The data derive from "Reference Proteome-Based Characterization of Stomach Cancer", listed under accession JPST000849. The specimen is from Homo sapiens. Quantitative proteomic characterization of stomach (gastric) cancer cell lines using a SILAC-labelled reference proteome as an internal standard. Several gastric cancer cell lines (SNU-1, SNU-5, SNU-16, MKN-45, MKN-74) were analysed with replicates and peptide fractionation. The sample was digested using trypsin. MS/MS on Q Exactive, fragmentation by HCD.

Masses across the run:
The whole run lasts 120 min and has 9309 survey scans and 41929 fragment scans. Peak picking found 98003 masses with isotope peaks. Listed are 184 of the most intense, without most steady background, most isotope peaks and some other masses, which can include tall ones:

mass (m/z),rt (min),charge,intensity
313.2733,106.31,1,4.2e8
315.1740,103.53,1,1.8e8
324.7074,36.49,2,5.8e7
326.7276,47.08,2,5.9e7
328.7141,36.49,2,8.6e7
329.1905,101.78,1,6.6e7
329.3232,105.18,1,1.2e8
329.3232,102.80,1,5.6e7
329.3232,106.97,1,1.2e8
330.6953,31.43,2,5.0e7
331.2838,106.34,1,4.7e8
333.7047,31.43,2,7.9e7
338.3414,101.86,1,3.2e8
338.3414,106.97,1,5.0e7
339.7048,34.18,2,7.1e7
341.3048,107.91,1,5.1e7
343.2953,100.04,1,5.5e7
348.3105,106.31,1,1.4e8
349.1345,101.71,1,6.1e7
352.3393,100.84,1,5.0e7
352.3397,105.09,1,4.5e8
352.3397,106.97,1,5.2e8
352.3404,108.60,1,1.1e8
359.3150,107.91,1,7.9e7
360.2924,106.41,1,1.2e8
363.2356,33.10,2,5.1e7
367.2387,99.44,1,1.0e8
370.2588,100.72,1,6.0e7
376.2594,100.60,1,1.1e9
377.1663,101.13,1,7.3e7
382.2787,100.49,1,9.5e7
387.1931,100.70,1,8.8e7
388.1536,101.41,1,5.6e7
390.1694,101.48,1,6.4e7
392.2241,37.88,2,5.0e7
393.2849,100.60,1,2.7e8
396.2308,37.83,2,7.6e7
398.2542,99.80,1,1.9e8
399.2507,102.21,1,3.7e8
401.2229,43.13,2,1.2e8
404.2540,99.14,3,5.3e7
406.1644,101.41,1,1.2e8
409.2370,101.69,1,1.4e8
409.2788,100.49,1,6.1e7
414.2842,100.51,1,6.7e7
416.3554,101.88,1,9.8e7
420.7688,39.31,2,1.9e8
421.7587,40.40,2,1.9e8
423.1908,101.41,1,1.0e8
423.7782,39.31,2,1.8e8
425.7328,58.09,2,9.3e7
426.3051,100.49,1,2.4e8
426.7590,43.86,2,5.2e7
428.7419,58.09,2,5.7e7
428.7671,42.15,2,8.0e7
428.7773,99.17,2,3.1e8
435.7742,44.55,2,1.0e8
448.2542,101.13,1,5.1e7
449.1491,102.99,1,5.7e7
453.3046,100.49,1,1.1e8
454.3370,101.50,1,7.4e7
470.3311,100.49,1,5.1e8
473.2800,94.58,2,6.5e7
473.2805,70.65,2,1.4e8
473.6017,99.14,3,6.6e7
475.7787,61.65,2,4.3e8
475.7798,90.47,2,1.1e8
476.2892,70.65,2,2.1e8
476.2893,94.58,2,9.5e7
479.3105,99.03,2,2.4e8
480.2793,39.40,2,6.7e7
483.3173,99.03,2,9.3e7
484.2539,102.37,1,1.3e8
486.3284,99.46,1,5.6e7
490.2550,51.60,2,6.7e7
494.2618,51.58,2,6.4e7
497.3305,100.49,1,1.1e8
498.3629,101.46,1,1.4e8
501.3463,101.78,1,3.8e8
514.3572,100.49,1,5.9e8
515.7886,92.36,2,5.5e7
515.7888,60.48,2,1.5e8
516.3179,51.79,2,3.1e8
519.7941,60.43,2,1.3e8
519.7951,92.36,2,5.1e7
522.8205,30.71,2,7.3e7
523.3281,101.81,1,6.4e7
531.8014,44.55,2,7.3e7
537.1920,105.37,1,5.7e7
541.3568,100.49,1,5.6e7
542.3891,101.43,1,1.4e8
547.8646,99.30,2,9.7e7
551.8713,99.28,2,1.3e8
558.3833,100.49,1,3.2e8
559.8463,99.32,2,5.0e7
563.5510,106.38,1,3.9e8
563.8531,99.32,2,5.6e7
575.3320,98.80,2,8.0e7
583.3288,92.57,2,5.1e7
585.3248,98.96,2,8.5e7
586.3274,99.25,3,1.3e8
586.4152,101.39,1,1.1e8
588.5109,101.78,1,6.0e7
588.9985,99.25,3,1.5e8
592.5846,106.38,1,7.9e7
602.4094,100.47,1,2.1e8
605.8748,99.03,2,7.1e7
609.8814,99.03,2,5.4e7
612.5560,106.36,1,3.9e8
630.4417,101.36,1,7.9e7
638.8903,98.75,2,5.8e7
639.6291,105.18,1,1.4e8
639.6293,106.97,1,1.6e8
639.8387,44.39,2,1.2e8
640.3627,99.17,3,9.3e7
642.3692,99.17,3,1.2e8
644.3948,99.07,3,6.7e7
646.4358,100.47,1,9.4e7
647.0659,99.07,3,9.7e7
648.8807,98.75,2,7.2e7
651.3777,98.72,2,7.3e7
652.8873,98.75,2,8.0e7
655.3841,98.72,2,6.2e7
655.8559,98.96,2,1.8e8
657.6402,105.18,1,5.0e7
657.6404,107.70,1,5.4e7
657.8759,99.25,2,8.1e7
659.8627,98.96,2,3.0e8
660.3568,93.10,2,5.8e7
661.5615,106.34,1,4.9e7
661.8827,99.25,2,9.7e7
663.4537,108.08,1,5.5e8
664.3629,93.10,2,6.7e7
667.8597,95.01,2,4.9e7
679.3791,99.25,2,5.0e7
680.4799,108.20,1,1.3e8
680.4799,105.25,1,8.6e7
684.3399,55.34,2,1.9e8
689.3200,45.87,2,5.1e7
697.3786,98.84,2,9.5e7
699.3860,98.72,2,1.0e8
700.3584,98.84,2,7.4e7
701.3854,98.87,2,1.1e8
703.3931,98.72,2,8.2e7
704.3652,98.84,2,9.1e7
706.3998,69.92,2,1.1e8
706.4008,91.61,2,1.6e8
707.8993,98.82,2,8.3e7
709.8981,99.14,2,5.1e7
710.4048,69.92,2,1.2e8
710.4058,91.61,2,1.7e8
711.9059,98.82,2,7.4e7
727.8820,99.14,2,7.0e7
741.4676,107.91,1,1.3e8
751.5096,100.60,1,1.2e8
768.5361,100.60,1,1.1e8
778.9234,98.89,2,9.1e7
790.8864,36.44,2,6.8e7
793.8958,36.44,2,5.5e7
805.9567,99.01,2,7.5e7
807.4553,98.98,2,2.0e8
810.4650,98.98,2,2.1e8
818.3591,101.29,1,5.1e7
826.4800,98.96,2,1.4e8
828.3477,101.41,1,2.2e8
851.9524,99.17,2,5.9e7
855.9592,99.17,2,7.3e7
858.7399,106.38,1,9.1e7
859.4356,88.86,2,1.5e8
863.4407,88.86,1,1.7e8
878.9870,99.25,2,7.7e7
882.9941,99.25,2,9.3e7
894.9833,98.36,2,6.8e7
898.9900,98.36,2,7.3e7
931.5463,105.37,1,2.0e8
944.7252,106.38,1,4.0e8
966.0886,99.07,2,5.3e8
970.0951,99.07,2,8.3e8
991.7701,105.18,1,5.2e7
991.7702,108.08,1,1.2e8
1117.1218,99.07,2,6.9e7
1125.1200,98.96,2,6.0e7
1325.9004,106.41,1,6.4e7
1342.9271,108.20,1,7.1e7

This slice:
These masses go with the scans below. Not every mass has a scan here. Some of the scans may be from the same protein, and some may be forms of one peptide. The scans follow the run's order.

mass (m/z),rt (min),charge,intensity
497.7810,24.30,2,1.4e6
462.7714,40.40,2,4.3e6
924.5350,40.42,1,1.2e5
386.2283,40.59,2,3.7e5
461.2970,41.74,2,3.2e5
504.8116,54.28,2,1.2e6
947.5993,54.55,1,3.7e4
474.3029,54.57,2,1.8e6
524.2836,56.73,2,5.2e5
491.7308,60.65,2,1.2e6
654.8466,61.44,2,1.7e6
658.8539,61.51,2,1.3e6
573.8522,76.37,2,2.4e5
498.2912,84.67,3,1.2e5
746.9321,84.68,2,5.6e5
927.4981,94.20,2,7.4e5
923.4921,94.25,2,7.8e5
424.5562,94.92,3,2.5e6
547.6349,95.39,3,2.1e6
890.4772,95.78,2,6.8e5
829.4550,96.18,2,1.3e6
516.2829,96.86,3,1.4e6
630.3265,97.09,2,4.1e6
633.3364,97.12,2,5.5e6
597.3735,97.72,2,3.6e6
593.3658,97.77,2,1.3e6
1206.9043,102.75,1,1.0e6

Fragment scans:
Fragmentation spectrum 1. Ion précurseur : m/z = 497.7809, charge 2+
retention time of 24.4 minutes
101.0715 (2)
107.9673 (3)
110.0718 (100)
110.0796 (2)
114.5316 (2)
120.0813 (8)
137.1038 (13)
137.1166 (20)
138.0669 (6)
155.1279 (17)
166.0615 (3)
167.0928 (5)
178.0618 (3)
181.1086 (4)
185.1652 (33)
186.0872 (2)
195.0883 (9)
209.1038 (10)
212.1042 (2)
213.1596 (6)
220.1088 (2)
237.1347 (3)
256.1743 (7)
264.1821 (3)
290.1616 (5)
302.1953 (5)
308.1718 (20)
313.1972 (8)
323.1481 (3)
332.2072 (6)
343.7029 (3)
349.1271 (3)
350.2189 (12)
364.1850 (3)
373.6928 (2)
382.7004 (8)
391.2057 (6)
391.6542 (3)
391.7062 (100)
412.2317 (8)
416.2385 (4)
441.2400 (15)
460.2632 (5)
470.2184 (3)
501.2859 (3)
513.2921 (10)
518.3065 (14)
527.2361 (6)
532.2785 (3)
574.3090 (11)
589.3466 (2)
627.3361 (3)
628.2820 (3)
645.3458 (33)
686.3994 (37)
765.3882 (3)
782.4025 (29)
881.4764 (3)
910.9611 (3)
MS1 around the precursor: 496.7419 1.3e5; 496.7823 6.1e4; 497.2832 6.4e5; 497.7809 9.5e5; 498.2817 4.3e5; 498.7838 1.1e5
Peptide call: LVHANFGTK(+8.01) (0.99)
Source protein: Transferrin receptor protein 1 (TFRC, P02786)
Explained peaks:
y7++: 391.71
imm. H: 110.07
y6: 645.35
a2: 185.17
y7: 782.40
int. VHA: 308.17
y1-H2O: 137.12
y1: 155.13
y8++: 441.24
b3: 350.22
y5: 574.31
int. HA: 209.10
imm. F: 120.08
y7-H2O++: 382.70
y3: 313.20
y2: 256.17
b2: 213.16
b3-H2O: 332.21
y4: 460.26
int. HA-CO: 181.11
int. HANF: 470.22
int. HAN: 323.15
y6-H2O: 627.34
y7-NH3: 765.39
int. VH: 237.13
y8: 881.48
int. AN: 186.09

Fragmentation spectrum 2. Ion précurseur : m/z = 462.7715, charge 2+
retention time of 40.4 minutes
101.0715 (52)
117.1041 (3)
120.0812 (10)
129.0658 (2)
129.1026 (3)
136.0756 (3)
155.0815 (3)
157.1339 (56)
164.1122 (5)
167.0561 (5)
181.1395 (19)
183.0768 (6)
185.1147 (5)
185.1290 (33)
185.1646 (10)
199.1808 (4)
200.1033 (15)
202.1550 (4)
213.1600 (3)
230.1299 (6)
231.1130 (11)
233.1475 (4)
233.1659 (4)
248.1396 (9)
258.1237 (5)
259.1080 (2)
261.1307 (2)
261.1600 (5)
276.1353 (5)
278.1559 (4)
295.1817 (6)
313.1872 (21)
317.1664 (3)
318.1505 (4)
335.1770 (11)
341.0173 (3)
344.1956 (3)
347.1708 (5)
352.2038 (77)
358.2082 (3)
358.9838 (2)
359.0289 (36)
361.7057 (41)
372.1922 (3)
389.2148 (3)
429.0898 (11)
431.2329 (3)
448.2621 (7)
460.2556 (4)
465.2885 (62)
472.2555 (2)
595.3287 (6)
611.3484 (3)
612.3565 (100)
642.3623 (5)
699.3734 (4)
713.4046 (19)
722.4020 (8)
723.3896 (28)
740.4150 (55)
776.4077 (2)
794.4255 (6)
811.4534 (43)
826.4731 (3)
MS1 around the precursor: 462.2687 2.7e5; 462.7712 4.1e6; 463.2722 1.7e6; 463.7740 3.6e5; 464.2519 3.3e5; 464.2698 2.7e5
Peptide call: LAQFIGNR(+6.02) (0.99)
Source protein: Nucleolar protein 56 (NOP56, O00567)
Explained peaks:
y5: 612.36
y3: 352.20
y4: 465.29
a2: 157.13
y6: 740.42
imm. Q: 101.07
y7: 811.45
b2: 185.13
y6-NH3: 723.39
b3: 313.19
y1: 181.14
int. AQ: 200.10
y3-NH3: 335.18
imm. F: 120.08
int. QF-CO: 248.14
y4-NH3: 448.26
y7-NH3: 794.43
y5-NH3: 595.33
y2: 295.18
int. AQF: 347.17
y1-NH3: 164.11
int. QF: 276.14
int. FI: 261.16
y4++: 233.15
b4: 460.26
y2-NH3: 278.16
int. FI-CO: 233.17

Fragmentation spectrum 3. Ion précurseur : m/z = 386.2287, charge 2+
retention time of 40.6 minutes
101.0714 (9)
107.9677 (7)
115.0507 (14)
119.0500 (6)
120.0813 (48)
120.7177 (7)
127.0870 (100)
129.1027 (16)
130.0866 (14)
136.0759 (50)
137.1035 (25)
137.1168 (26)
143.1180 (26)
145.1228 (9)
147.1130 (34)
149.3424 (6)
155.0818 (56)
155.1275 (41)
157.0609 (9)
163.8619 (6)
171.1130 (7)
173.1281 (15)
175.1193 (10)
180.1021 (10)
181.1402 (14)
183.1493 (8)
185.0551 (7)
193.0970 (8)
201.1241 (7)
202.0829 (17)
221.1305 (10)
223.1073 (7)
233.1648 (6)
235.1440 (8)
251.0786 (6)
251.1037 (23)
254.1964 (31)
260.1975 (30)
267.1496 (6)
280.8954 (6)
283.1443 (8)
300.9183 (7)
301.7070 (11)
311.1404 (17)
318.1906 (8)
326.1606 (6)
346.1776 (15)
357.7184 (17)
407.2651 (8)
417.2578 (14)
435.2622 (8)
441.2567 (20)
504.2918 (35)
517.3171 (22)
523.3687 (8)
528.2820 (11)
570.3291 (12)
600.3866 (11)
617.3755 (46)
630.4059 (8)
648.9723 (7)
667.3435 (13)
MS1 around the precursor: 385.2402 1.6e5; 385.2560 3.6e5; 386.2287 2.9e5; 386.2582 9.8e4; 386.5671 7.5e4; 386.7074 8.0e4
Peptide call: GPLSYVK(+8.01) (0.99)
Source protein: Lathosterol oxidase (SC5D, O75845)
Explained peaks:
a2: 127.09
b2: 155.08
imm. Y: 136.08
y5: 617.38
y1: 155.13
y4: 504.29
y2: 254.20
y1-H2O: 137.12
y6++: 357.72
y3: 417.26

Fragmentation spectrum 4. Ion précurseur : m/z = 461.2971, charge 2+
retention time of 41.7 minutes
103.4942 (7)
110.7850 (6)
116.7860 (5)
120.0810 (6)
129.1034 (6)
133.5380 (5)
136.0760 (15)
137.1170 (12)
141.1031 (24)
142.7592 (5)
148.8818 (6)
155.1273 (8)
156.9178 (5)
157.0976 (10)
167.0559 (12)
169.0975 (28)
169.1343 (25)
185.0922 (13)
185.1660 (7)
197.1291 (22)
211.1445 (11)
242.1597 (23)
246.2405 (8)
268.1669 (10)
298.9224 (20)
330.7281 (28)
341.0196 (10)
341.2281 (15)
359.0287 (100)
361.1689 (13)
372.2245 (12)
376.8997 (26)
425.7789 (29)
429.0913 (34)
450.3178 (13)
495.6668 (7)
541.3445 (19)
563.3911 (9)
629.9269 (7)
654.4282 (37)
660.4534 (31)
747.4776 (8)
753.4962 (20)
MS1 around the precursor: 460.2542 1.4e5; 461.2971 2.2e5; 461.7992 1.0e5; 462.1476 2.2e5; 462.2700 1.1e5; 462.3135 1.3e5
Peptide call: APVLTVVSK(+8.01) (0.99)
Source protein: Unconventional myosin-XIX (MYO19, Q96H55)
Explained peaks:
y6: 654.43
y8++: 425.78
b2: 169.10
a2: 141.10
y2: 242.16
y7: 753.50
y5: 541.34
y3: 341.23
y1-H2O: 137.12
b3: 268.17
y1: 155.13

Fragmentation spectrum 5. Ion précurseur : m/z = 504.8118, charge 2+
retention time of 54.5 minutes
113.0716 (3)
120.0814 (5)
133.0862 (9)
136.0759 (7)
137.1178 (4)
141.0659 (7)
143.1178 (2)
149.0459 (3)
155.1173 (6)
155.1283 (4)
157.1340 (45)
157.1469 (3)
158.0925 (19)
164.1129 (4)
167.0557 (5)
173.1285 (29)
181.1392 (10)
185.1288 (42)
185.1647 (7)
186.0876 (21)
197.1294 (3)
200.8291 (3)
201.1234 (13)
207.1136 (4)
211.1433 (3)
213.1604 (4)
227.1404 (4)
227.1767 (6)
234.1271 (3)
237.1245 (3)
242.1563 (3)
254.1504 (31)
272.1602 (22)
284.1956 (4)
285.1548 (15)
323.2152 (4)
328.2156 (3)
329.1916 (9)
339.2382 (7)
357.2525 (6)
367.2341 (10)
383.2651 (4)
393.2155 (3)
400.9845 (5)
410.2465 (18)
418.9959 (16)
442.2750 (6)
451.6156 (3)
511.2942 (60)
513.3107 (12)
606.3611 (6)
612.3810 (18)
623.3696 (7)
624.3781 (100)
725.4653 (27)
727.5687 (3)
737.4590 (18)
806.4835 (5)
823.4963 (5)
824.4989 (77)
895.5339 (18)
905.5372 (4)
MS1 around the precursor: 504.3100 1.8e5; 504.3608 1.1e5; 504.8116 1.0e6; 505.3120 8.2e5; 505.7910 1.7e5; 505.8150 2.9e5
Peptide call: LASILTSAAR(+6.02) (0.99)
Source protein: Bifunctional coenzyme A synthase (COASY, Q13057)
Explained peaks:
y6: 624.38
y8: 824.50
y5: 511.29
a2: 157.13
b2: 185.13
b3-H2O: 254.15
int. SI-CO: 173.13
b3: 272.16
y9: 895.53
y4: 410.25
y7: 737.46
int. SI: 201.12
y1: 181.14
b4-H2O: 367.23
y6-H2O: 606.36
int. IL: 227.18
y8-H2O: 806.48
y3: 323.22
y1-NH3: 164.11
y4-NH3: 393.22

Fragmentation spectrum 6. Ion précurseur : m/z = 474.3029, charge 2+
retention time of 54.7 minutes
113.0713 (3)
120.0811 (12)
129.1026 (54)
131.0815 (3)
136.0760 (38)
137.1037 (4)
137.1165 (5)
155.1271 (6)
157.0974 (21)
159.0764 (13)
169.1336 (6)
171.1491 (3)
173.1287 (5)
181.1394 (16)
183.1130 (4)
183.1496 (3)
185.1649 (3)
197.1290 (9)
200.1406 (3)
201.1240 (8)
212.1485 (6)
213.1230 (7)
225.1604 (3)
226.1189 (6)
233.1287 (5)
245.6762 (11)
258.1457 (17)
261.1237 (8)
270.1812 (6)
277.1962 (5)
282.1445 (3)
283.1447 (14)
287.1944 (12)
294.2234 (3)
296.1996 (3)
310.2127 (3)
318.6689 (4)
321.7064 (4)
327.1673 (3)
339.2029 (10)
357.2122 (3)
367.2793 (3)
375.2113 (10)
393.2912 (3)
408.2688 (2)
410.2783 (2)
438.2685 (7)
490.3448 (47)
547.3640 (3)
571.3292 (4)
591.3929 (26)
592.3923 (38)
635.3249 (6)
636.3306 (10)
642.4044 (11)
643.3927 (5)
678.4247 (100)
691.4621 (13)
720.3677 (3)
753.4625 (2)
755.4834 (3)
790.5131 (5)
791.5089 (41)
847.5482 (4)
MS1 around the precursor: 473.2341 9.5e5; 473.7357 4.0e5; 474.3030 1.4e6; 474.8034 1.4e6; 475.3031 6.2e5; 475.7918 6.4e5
Peptide call: GVISTPVIR(+6.02) (0.99)
Source protein: Constitutive coactivator of PPAR-gamma-like protein 1 (FAM120A, Q9NZB2)
Explained peaks:
y6: 678.42
a2: 129.10
y4: 490.34
y7: 791.51
y5: 591.39
b2: 157.10
y1: 181.14
y5-H2O++: 287.19
y4++: 245.68
b4-H2O: 339.20
int. PV: 197.13
int. IS: 201.12
b3: 270.18
int. PV-CO: 169.13
y2-NH3: 277.20
int. IS-CO: 173.13
int. IS-H2O: 183.11
y5++: 296.20
y3: 393.29
int. PVI: 310.21
y2: 294.22
b4: 357.21

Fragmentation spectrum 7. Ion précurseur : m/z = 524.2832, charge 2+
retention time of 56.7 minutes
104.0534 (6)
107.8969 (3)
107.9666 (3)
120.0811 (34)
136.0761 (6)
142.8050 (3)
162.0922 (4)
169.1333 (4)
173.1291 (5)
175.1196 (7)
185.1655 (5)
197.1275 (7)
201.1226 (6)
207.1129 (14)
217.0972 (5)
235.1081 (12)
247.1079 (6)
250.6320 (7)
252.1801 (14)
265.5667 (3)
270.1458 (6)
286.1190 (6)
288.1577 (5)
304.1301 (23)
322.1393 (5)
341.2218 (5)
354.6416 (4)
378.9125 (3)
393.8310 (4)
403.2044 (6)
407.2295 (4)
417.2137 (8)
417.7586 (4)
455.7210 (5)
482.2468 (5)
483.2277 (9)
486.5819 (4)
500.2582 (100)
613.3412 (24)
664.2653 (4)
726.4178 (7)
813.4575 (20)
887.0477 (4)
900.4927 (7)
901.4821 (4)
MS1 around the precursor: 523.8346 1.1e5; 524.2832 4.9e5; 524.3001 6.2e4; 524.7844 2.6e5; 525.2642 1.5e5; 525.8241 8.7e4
Peptide call: FSSLLPGGNR (0.99)
Source protein: Snurportin-1 (SNUPN, O95149)
Explained peaks:
y5: 500.26
imm. F: 120.08
y6: 613.34
b3-H2O: 304.13
y8: 813.46
a2: 207.11
b2: 235.11
y5-NH3: 483.23
b4-H2O: 417.21
y1: 175.12
y9: 900.49
y5++: 250.63
y7: 726.42
int. SL: 201.12
int. SSL-H2O: 270.15
y4: 403.20
b2-H2O: 217.10
b3: 322.14
int. SSL: 288.16
int. SL-CO: 173.13
y8++: 407.23

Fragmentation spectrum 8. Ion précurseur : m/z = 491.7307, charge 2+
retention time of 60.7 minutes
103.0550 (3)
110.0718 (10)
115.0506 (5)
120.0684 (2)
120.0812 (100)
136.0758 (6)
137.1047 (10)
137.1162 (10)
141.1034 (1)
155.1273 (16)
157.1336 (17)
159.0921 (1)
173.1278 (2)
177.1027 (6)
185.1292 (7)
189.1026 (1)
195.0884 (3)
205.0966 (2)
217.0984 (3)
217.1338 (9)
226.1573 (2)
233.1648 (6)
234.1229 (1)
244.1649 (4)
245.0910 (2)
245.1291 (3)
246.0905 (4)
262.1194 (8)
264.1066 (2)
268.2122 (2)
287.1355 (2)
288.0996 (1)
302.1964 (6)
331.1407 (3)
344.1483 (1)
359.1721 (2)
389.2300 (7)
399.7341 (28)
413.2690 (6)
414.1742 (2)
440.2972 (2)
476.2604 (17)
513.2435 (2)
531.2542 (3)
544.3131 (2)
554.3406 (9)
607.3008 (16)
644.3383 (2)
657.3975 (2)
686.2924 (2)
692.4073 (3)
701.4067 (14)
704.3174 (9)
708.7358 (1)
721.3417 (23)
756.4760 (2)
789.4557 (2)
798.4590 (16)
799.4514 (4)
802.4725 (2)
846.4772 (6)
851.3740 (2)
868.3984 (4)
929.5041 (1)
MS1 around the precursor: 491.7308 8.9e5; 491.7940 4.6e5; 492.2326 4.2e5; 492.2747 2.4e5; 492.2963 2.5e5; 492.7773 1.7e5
Peptide call: GGFNMSSFK(+8.01) (0.99)
Source protein: Galectin-2 (LGALS2, P05162)
Explained peaks:
imm. F: 120.08
y6: 721.34
y4: 476.26
y1: 155.13
y5: 607.30
y1-H2O: 137.12
y6-NH3: 704.32
b3: 262.12
y3: 389.23
int. GF-CO: 177.10
y2: 302.20
b2: 115.05
int. NM: 246.09
int. GF: 205.10
a3: 234.12

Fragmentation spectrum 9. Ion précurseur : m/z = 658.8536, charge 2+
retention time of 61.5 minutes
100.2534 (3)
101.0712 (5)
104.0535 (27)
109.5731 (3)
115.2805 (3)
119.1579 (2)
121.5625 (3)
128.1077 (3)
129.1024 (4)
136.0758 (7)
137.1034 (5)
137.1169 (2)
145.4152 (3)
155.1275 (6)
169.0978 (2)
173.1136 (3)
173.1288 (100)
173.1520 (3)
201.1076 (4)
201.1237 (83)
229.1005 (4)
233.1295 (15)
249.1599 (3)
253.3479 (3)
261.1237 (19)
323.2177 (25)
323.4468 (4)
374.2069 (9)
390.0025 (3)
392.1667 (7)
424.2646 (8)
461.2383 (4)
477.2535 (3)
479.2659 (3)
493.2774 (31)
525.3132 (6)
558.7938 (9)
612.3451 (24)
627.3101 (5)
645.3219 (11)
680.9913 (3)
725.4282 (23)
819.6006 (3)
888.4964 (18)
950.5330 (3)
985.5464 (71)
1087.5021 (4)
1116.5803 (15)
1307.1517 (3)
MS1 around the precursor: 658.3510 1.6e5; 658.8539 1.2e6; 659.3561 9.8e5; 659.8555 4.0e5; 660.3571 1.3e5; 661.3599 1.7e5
Peptide call: TVMPYISTTPAK(+8.01) (0.99)
Source protein: Integrin beta-1 (ITGB1, P05556)
Explained peaks:
a2: 173.13
b2: 201.12
y9: 985.55
y9++: 493.28
imm. M: 104.05
y3: 323.22
y6: 612.35
y7: 725.43
int. PY: 261.12
y8: 888.50
y10: 1116.58
int. PY-CO: 233.13
int. PYI: 374.21
y10++: 558.79
y4: 424.26
imm. Y: 136.08
int. MPY: 392.17
y5: 525.31
y1: 155.13
int. MP: 229.10
int. PYIS: 461.24
int. MP-CO: 201.11
int. PA: 169.10
y1-H2O: 137.12

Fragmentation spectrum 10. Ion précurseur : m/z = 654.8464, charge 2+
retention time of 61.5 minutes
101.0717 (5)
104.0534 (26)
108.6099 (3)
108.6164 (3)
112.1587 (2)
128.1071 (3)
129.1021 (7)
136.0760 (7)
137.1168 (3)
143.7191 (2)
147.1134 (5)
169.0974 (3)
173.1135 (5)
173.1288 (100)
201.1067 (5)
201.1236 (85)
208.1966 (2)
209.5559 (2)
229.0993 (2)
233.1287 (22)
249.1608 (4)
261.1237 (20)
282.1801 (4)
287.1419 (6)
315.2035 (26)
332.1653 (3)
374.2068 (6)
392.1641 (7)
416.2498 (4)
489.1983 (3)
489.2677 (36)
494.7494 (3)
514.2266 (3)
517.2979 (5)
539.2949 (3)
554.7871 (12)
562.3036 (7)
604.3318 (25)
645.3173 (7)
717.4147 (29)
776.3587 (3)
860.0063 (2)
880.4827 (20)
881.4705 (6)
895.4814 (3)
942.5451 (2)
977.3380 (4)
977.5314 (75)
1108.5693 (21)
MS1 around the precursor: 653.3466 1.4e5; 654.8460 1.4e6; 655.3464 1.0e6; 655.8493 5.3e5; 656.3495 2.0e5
Against scan 9, the neutral mass is about 8.01 Da lighter. The peaks in common include that scan's b2. Moved by the same mass: that scan's y1 to 147.11, y3 to 315.20, y4 to 416.25, y5 to 517.30, y6 to 604.33.
Peptide call: TVMPYISTTPAK (0.99)
Source protein: Integrin beta-1 (ITGB1, P05556)
Explained peaks:
a2: 173.13
b2: 201.12
y9: 977.53
y9++: 489.27
y7: 717.41
imm. M: 104.05
y3: 315.20
y6: 604.33
int. PY-CO: 233.13
y10: 1108.57
int. PY: 261.12
y8: 880.48
y10++: 554.79
int. MPY: 392.16
imm. Y: 136.08
y1-H2O: 129.10
int. PYI: 374.21
y1: 147.11
y5: 517.30
int. MP-CO: 201.11
y4: 416.25
int. PA: 169.10
b3: 332.17
int. MP: 229.10

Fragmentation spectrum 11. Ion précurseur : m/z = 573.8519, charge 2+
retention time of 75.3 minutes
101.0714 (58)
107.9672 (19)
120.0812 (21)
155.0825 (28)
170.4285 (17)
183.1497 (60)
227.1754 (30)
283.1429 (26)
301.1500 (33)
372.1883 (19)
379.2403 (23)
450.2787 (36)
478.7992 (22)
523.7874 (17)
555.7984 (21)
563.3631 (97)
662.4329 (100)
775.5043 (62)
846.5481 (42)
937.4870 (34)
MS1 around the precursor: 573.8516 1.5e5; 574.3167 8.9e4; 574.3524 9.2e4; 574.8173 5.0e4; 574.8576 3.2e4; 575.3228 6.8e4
Peptide call: ATQALVLAPTR(+6.02) (0.99)
Source protein: Eukaryotic initiation factor 4A-I (EIF4A1, P60842)
Explained peaks:
y6: 662.43
y5: 563.36
y7: 775.50
imm. Q: 101.07
y8: 846.55
y4: 450.28
b3: 301.15
b2-H2O: 155.08
b3-H2O: 283.14
y3: 379.24
y9-H2O++: 478.80
b4: 372.19

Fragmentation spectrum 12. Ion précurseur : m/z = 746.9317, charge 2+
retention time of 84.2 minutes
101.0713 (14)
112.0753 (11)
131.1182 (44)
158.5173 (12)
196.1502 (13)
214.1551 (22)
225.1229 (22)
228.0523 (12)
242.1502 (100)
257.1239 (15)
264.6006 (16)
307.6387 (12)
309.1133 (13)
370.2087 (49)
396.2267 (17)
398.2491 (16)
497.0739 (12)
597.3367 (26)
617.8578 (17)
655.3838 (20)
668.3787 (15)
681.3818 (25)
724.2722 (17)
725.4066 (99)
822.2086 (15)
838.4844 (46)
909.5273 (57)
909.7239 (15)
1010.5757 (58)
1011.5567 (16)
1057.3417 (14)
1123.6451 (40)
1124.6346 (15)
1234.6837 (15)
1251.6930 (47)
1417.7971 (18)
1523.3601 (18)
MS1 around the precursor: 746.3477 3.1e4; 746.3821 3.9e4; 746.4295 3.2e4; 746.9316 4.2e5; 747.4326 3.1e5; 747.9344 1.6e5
Peptide call: IQQLTALGAAQATAK(+8.01) (0.99)
Source protein: Prefoldin subunit 5 (PFDN5, Q99471)
Explained peaks:
b2: 242.15
y8: 725.41
y11: 1010.58
y10: 909.53
b3: 370.21
y13: 1251.69
y9: 838.48
y12: 1123.65
y6: 597.34
y14-H2O++: 681.38
b2-NH3: 225.12
a2: 214.16
b6: 655.38
y13-NH3++: 617.86
y4: 398.25
int. QQ: 257.12
y7: 668.38
y13-NH3: 1234.68
imm. Q: 101.07

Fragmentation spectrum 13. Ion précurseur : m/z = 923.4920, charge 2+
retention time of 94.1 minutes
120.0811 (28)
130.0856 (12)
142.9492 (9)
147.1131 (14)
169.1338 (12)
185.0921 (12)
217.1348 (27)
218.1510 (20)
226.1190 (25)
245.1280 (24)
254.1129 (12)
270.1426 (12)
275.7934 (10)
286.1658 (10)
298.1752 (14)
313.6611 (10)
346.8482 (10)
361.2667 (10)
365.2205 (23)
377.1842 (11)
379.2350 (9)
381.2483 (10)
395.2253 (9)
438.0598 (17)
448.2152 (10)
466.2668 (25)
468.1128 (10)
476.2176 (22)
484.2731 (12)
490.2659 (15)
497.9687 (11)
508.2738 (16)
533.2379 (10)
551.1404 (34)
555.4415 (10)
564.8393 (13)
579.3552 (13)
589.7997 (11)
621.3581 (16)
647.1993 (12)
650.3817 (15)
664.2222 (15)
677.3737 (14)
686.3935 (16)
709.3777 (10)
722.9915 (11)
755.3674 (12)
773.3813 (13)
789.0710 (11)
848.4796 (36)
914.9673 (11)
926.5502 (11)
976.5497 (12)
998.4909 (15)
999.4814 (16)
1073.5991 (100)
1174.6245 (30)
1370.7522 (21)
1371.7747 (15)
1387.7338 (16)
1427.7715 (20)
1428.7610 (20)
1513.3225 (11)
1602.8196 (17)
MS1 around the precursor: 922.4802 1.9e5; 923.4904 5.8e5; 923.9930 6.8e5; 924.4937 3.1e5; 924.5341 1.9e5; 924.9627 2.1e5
Peptide call: FPSSGPVTPQPTALTFAK (0.99)
Source protein: Lipid droplet-regulating VLDL assembly factor AUP1 (AUP1, Q9Y679)
Explained peaks:
y10: 1073.60
y8: 848.48
y11: 1174.62
imm. F: 120.08
a2: 217.13
y4: 466.27
int. PQ: 226.12
b2: 245.13
y3: 365.22
b5: 476.22
y13: 1370.75
y14: 1427.77
y2: 218.15
b10: 998.49
y6: 650.38
y1: 147.11
int. PVT: 298.18
y13-NH3++: 677.37
y5: 579.36
b8: 773.38
y9: 976.55
int. PS: 185.09
y1-NH3: 130.09
b8-H2O: 755.37
int. PTALT: 484.27
int. PTA: 270.14
parent-NH3++: 914.97
a5: 448.22
int. PVTP: 395.23

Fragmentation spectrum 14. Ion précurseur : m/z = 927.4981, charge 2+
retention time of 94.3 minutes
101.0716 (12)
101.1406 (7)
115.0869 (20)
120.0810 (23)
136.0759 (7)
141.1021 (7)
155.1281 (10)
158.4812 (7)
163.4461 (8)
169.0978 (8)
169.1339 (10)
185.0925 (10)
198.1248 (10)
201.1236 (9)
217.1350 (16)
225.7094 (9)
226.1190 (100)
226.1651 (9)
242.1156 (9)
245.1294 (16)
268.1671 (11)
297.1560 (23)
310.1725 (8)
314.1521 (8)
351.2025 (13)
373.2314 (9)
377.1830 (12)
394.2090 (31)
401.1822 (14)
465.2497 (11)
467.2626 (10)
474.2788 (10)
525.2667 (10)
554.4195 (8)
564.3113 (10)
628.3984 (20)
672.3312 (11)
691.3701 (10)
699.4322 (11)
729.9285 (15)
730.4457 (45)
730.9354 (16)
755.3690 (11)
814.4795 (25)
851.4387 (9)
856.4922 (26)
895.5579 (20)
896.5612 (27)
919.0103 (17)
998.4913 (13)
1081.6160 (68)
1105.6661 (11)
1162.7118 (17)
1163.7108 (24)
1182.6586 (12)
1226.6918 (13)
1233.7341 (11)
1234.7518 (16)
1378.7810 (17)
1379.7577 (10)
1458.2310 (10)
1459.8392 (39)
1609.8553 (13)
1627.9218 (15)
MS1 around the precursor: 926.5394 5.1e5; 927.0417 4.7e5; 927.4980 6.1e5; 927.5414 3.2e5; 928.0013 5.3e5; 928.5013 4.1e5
Against scan 13, the neutral mass is about 8.01 Da heavier. Recurring here: scan 13's b2 and b10. Moved by the same mass: that scan's y1 to 155.13, y2 to 226.17, y3 to 373.23, y4 to 474.28, y8 to 856.49.
Peptide call: FPSSGPVTPQPTALTFAK(+8.01) (0.99)
Source protein: Lipid droplet-regulating VLDL assembly factor AUP1 (AUP1, Q9Y679)
Explained peaks:
y10: 1081.62
y8: 856.49
imm. F: 120.08
y13: 1378.78
a2: 217.14
b2: 245.13
b4-H2O: 401.18
y16: 1609.86
b10: 998.49
y11: 1182.66
imm. Q: 101.07
b7: 672.33
b8-H2O: 755.37
y4: 474.28
int. PSSGPV: 525.27
y1: 155.13
y2: 226.17
y3: 373.23
b3-H2O: 314.15

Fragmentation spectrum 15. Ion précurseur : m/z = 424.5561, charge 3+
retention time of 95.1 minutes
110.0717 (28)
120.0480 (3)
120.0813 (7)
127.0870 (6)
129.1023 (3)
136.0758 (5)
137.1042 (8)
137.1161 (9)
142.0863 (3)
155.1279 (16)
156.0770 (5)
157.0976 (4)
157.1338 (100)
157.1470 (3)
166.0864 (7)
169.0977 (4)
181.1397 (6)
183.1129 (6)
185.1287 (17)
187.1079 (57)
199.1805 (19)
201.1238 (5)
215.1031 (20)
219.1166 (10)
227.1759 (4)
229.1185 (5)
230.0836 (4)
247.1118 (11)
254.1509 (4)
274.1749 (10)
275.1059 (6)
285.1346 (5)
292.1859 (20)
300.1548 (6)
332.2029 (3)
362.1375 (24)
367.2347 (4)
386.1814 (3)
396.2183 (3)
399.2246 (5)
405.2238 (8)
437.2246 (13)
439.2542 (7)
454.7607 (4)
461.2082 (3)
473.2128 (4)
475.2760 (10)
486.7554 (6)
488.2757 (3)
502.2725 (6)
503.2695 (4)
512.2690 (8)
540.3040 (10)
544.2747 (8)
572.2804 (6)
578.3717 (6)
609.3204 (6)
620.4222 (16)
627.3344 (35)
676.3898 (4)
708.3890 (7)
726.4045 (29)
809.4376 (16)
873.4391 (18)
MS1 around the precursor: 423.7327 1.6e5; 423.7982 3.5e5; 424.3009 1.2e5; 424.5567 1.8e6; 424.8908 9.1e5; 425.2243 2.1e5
Peptide call: ALDVM(+15.99)VSTFHK(+8.01) (0.99)
Source protein: Protein S100-A4 (S100A4, P26447)
Explained peaks:
a2: 157.13
int. VS: 187.11
y5: 627.33
y6: 726.40
imm. H: 110.07
int. DVM(+15.99): 362.14
int. DV: 215.10
y2: 292.19
y7: 873.44
b2: 185.13
y1: 155.13
y7-CH4SO: 809.44
y7++: 437.22
int. VM(+15.99): 247.11
y2-H2O: 274.17
int. VM(+15.99)-CO: 219.12
y4: 540.30
y1-H2O: 137.12
y9-CH4SO++: 512.27
y7-CH4SO++: 405.22
y9++: 544.27
y3: 439.25
imm. F: 120.08
y6-H2O: 708.39
y5-H2O: 609.32
y8++: 486.76
b3: 300.15
int. LD: 229.12
int. FH: 285.13
int. LD-CO: 201.12
b4: 399.22
int. VS-H2O: 169.10
int. STFH: 473.21
y8-CH4SO++: 454.76
int. DVM(+15.99)V: 461.21
int. TFH: 386.18

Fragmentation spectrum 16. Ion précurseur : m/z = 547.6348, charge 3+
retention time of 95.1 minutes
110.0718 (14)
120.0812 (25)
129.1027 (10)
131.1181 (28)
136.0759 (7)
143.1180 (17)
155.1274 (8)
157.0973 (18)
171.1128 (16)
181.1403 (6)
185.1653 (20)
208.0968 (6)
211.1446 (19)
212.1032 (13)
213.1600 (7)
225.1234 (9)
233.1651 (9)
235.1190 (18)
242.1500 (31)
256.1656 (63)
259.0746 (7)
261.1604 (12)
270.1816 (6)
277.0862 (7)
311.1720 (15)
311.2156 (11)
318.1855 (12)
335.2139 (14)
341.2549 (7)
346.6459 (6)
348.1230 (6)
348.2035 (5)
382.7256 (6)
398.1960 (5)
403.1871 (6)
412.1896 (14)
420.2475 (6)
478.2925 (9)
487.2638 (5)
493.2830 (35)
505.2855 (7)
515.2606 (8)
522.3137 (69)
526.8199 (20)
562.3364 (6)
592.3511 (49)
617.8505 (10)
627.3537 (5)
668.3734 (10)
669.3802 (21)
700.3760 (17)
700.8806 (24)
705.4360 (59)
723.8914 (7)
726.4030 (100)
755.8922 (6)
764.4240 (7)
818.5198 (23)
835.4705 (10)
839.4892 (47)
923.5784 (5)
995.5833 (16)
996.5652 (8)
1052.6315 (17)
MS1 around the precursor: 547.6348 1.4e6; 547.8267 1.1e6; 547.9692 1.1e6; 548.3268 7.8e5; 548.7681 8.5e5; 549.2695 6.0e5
Peptide call: LQM(+15.99)EAPHIIVGTPGR(+6.02) (0.99)
Source protein: Eukaryotic initiation factor 4A-I (EIF4A1, P60842)
Explained peaks:
y7: 705.44
y6: 592.35
y5: 493.28
b2: 242.15
y13++ iso1: 700.88
y8: 818.52
y10++: 526.82
y10: 1052.63
y13++: 700.38
imm. H: 110.07
b7++: 412.19
y3: 335.21
y3-NH3: 318.19
y13-CH4SO++: 668.37
y12-H2O++: 617.85
y9++: 478.29
b2-NH3: 225.12
y14-NH3++: 755.89
int. M(+15.99)EA: 348.12
b7-H2O++: 403.19
int. IVG: 270.18
y1: 181.14
y11++: 562.34
int. PHI: 348.20

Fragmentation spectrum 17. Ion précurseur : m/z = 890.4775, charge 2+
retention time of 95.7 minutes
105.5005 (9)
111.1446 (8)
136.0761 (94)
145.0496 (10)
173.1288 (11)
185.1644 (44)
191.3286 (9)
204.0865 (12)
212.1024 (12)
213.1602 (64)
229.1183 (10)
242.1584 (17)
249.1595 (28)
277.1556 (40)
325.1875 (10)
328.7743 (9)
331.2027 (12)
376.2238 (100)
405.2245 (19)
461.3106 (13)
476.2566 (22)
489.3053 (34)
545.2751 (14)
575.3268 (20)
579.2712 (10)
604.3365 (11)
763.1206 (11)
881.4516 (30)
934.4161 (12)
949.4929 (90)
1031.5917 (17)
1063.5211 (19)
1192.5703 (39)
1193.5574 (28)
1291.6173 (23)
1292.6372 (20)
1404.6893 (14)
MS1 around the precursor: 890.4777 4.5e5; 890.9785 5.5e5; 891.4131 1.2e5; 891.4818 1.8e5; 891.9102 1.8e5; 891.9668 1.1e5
Peptide call: LVYLVENPGGYVAYSK(+8.01) (0.99)
Source protein: Transferrin receptor protein 1 (TFRC, P02786)
Explained peaks:
b3: 376.22
imm. Y: 136.08
y9: 949.49
b2: 213.16
a2: 185.16
int. YL: 277.16
y11: 1192.57
b4: 489.31
parent-H2O++: 881.45
int. YL-CO: 249.16
y12: 1291.62
y4: 476.26
y5: 575.33
y10: 1063.52
y3: 405.22
y2: 242.16
a4: 461.31
int. NP: 212.10
int. VE: 229.12

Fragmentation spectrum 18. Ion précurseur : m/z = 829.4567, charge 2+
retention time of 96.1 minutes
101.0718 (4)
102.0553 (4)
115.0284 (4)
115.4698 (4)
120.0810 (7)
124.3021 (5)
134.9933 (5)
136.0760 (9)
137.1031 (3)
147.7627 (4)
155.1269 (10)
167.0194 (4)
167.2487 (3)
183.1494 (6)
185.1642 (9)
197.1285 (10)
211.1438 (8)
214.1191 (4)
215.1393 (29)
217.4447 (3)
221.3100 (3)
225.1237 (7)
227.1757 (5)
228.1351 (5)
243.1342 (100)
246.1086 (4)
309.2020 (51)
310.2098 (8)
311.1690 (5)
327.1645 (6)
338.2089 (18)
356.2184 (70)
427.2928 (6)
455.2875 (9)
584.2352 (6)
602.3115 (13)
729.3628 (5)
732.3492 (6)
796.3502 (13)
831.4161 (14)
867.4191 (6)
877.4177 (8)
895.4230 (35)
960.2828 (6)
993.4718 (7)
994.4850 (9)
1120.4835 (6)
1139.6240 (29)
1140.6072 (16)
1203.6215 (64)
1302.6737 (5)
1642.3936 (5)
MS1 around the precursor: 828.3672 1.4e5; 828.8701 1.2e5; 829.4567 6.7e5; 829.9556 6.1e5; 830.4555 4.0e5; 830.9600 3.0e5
Peptide call: ELLVPLTSSM(+15.99)YVPGK(+8.01) (0.55)
Source protein: Prefoldin subunit 5 (PFDN5, Q99471), if the peptide is right
Explained peaks:
b2: 243.13
b3: 356.22
y11: 1203.62
y3: 309.20
a2: 215.14
y11-CH4SO: 1139.62
b3-H2O: 338.21
y11++: 602.31
int. VP: 197.13
y1: 155.13
b4: 455.29
imm. Y: 136.08
int. PL: 211.14
b2-H2O: 225.12
y9: 993.47
int. PL-CO: 183.15
a4: 427.29
y12: 1302.67
int. LL: 227.18
a1: 102.06

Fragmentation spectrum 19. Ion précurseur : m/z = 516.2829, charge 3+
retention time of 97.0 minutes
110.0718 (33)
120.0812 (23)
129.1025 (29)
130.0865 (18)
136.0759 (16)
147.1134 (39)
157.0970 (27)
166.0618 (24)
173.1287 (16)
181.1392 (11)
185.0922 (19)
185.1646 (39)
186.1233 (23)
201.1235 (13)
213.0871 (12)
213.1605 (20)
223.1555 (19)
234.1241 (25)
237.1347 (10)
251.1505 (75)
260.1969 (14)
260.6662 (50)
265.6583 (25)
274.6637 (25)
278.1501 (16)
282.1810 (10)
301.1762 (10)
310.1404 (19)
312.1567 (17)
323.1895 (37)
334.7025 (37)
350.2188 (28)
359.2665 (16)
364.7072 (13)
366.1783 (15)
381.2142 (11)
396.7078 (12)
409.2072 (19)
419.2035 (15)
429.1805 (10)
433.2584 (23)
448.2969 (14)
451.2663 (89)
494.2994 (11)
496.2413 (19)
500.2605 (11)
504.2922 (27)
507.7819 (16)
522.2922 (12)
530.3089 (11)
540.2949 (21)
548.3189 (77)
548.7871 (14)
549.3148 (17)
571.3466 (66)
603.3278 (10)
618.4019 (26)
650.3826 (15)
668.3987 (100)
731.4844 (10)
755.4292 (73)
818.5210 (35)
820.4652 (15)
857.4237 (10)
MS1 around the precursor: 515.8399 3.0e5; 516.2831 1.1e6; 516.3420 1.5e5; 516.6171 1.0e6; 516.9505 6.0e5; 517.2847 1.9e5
Peptide call: LHVTPPM(+15.99)SPPDVLK (0.99)
Source protein: Sulfide:quinone oxidoreductase, mitochondrial (SQOR, Q9Y6N5)
Explained peaks:
y6: 668.40
b4: 451.27
b5: 548.32
b2: 251.15
y7: 755.43
y5: 571.35
y1: 147.11
int. VL-CO: 185.16
y6++: 334.70
b6++: 323.19
imm. H: 110.07
y1-H2O: 129.10
b3: 350.22
int. SP-CO: 157.10
b5-H2O++: 265.66
b5++: 274.66
b4-H2O: 433.26
int. VL: 213.16
int. SP: 185.09
int. PPD: 310.14
a2: 223.16
int. PPDV: 409.21
y1-NH3: 130.09
int. PDV: 312.16
y3: 359.27
int. VT-CO: 173.13
y6-H2O: 650.38
y10++: 548.79
y2: 260.20
int. VT: 201.12
int. PD: 213.09
b7++: 396.71
int. PPDVL: 522.29
y9++: 500.26
b5-H2O: 530.31
int. HV: 237.13
int. PPM(+15.99)S: 429.18

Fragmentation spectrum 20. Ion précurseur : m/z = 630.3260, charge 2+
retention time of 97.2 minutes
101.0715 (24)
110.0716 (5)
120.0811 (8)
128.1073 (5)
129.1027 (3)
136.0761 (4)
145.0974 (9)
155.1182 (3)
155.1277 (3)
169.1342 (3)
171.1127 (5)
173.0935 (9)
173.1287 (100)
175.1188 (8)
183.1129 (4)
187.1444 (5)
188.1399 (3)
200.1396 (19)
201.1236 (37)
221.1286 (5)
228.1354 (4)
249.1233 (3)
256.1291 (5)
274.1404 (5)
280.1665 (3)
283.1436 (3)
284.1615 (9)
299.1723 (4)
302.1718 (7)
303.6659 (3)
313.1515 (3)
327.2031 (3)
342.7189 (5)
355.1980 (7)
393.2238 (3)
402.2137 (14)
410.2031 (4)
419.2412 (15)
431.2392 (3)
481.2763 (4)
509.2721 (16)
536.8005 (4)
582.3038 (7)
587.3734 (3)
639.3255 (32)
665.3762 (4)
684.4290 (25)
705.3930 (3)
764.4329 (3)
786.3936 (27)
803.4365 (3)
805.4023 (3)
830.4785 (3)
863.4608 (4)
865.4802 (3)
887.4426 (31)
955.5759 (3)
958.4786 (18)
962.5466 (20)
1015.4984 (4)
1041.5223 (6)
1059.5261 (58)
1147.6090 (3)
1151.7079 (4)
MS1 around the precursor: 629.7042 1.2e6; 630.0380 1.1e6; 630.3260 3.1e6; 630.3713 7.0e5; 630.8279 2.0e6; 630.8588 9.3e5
Peptide call: TVTATFGYPFR (0.99)
Source protein: Synaptophysin-like protein 1 (SYPL1, Q16563)
Explained peaks:
a2: 173.13
y9: 1059.53
b2: 201.12
y5: 639.33
y7: 887.44
y6: 786.39
y8: 958.48
y3: 419.24
y3-NH3: 402.21
int. TA-CO: 145.10
b3-H2O: 284.16
int. TA: 173.09
y1: 175.12
imm. F: 120.08
b3: 302.17
y4: 582.30
b4-H2O: 355.20
y9-H2O: 1041.52
int. TAT: 274.14
int. TAT-H2O: 256.13
int. TF-CO: 221.13
imm. Y: 136.08
b2-H2O: 183.11
int. TF: 249.12

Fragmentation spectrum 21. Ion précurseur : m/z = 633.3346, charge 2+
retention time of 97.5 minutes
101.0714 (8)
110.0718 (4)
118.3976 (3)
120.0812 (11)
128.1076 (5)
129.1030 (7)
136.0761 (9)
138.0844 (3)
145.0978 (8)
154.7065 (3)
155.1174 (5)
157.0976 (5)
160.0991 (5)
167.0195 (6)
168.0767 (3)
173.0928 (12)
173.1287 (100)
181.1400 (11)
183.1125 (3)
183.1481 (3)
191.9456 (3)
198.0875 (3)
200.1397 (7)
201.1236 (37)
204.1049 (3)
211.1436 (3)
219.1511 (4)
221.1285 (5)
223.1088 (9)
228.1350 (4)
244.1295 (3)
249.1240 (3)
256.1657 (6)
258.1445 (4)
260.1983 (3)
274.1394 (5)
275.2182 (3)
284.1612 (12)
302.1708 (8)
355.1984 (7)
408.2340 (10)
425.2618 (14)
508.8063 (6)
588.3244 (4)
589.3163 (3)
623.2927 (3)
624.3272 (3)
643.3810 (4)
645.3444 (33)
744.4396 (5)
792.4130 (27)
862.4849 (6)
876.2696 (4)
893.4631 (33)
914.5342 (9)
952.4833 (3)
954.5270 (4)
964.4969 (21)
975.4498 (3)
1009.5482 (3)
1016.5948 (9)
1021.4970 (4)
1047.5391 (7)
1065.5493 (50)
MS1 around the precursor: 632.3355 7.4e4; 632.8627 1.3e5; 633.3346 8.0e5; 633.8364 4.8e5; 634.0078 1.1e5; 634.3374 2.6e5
Compared with scan 20, this peptide measures about 6.02 Da heavier. Recurring here: that scan's b2 and b3. Moved by the same mass: that scan's y1 to 181.14, y3 to 425.26, y4 to 588.32, y5 to 645.34, y6 to 792.41.
Peptide call: TVTATFGYPFR(+6.02) (0.99)
Source protein: Synaptophysin-like protein 1 (SYPL1, Q16563)
Explained peaks:
a2: 173.13
y9: 1065.55
b2: 201.12
y5: 645.34
y7: 893.46
y6: 792.41
y8: 964.50
y3: 425.26
b3-H2O: 284.16
int. TA: 173.09
imm. F: 120.08
y1: 181.14
y3-NH3: 408.23
imm. Y: 136.08
b3: 302.17
int. TA-CO: 145.10
b4-H2O: 355.20
y9-H2O: 1047.54
int. TF-CO: 221.13
int. TAT: 274.14
y4: 588.32
int. TF: 249.12
parent-H2O++: 624.33
b2-H2O: 183.11

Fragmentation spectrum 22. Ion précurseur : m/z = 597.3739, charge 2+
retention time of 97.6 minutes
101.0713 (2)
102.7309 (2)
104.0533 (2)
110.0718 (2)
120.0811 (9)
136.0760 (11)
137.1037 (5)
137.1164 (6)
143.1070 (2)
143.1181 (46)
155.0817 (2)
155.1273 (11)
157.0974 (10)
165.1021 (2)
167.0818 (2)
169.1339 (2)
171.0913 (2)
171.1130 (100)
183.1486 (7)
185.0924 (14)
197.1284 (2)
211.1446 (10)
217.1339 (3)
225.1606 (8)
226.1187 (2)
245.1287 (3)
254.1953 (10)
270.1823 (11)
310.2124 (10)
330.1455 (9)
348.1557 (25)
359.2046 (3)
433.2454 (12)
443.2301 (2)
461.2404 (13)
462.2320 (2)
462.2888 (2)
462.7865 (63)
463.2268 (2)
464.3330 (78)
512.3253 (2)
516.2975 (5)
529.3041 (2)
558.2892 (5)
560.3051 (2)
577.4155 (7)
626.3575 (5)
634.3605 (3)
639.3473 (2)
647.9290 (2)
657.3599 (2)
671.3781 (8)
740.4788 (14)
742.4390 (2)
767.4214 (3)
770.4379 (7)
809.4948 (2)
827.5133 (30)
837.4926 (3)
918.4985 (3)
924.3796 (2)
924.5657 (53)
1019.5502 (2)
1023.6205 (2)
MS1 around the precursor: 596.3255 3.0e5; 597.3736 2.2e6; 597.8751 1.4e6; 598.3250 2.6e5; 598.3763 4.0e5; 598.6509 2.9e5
Peptide call: AVVPSYIPLVK(+8.01) (0.99)
Source protein: Oxygen-dependent coproporphyrinogen-III oxidase, mitochondrial (CPOX, P36551)
Explained peaks:
b2: 171.11
y4: 464.33
y8++: 462.79
y8: 924.57
a2: 143.12
y7: 827.51
int. PSY: 348.16
int. PS: 185.09
y6: 740.48
int. PSYI: 461.24
imm. Y: 136.08
y1: 155.13
b3: 270.18
int. PLV: 310.21
int. IP: 211.14
y2: 254.20
int. PS-CO: 157.10
int. PSY-H2O: 330.15
int. PSYIPL: 671.38
y5: 577.42
int. IP-CO: 183.15
y1-H2O: 137.12
int. PSYIP: 558.29
int. VP-CO: 169.13
int. PS-H2O: 167.08
int. VP: 197.13
y9++: 512.33
y7-H2O: 809.49

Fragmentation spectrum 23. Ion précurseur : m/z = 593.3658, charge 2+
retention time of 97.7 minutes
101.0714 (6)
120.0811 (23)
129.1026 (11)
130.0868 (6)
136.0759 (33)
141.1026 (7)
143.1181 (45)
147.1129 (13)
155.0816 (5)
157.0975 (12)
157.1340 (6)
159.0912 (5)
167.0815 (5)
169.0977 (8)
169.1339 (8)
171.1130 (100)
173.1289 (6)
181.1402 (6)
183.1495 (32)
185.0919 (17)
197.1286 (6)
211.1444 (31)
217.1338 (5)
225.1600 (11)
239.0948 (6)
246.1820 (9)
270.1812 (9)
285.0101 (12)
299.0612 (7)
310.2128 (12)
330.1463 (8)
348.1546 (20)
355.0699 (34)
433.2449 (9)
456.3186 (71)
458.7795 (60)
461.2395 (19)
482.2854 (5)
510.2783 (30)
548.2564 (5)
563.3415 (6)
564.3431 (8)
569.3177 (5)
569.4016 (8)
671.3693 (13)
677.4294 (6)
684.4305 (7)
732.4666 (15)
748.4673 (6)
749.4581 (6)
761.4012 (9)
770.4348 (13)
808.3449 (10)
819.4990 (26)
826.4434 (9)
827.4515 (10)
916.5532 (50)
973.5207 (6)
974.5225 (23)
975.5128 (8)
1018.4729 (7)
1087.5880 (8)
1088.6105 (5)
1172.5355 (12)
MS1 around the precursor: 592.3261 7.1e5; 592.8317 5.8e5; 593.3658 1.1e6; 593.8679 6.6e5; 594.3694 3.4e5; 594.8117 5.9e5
Compared with scan 22, this peptide measures about 8.02 Da lighter. The peaks in common include scan 22's b2 and b3. Moved by the same mass: that scan's y1 to 147.11, y2 to 246.18, y4 to 456.32, y5 to 569.40, y6 to 732.47.
Peptide call: AVVPSYIPLVK (0.99)
Source protein: Oxygen-dependent coproporphyrinogen-III oxidase, mitochondrial (CPOX, P36551)
Explained peaks:
b2: 171.11
y4: 456.32
y8++: 458.78
y8: 916.55
a2: 143.12
imm. Y: 136.08
int. IP-CO: 183.15
int. IP: 211.14
y7: 819.50
int. PSY: 348.15
int. PSYI: 461.24
int. PS: 185.09
y6: 732.47
y1: 147.11
int. PLV: 310.21
int. PS-CO: 157.10
y1-H2O: 129.10
y2: 246.18
b3: 270.18
int. VP-CO: 169.13
int. PSY-H2O: 330.15
y5: 569.40
y1-NH3: 130.09
int. VP: 197.13
int. PS-H2O: 167.08

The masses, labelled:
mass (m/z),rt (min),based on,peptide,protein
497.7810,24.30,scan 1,LVHANFGTK(+8.01),TFRC
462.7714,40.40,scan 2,LAQFIGNR(+6.02),NOP56
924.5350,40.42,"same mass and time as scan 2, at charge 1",LAQFIGNR(+6.02),NOP56
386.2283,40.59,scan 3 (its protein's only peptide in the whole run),GPLSYVK(+8.01),SC5D (rests on one peptide)
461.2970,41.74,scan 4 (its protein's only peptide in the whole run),APVLTVVSK(+8.01),MYO19 (rests on one peptide)
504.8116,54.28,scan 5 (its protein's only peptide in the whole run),LASILTSAAR(+6.02),COASY (rests on one peptide)
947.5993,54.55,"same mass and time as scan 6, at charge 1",GVISTPVIR(+6.02),FAM120A
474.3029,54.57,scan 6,GVISTPVIR(+6.02),FAM120A
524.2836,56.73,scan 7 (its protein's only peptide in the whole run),FSSLLPGGNR,SNUPN (rests on one peptide)
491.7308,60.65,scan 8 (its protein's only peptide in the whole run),GGFNMSSFK(+8.01),LGALS2 (rests on one peptide)
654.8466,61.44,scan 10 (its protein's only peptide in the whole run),TVMPYISTTPAK,ITGB1 (rests on one peptide)
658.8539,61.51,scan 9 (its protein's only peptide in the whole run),TVMPYISTTPAK(+8.01),ITGB1 (rests on one peptide)
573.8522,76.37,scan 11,ATQALVLAPTR(+6.02),EIF4A1
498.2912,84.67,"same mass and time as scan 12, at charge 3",IQQLTALGAAQATAK(+8.01),PFDN5
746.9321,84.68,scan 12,IQQLTALGAAQATAK(+8.01),PFDN5
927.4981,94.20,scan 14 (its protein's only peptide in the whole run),FPSSGPVTPQPTALTFAK(+8.01),AUP1 (rests on one peptide)
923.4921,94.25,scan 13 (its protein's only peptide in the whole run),FPSSGPVTPQPTALTFAK,AUP1 (rests on one peptide)
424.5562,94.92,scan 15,ALDVM(+15.99)VSTFHK(+8.01),S100A4
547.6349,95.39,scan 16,LQM(+15.99)EAPHIIVGTPGR(+6.02),EIF4A1
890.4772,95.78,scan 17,LVYLVENPGGYVAYSK(+8.01),TFRC
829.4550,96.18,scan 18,ELLVPLTSSM(+15.99)YVPGK(+8.01) (uncertain),"PFDN5, if the peptide is right"
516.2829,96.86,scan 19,LHVTPPM(+15.99)SPPDVLK,SQOR
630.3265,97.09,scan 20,TVTATFGYPFR,SYPL1
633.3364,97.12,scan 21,TVTATFGYPFR(+6.02),SYPL1
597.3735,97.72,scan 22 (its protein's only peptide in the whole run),AVVPSYIPLVK(+8.01),CPOX (rests on one peptide)
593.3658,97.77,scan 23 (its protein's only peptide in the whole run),AVVPSYIPLVK,CPOX (rests on one peptide)
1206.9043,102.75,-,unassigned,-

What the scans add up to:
- Scans 1 and 17: 2 peptides of Transferrin receptor protein 1 (TFRC, P02786). These scans cover residues 209-224 and 232-240 of its 760 residues.
- Scans 11 and 16: 2 peptides of Eukaryotic initiation factor 4A-I (EIF4A1, P60842). These scans cover residues 100-110 and 147-161 of its 406 residues.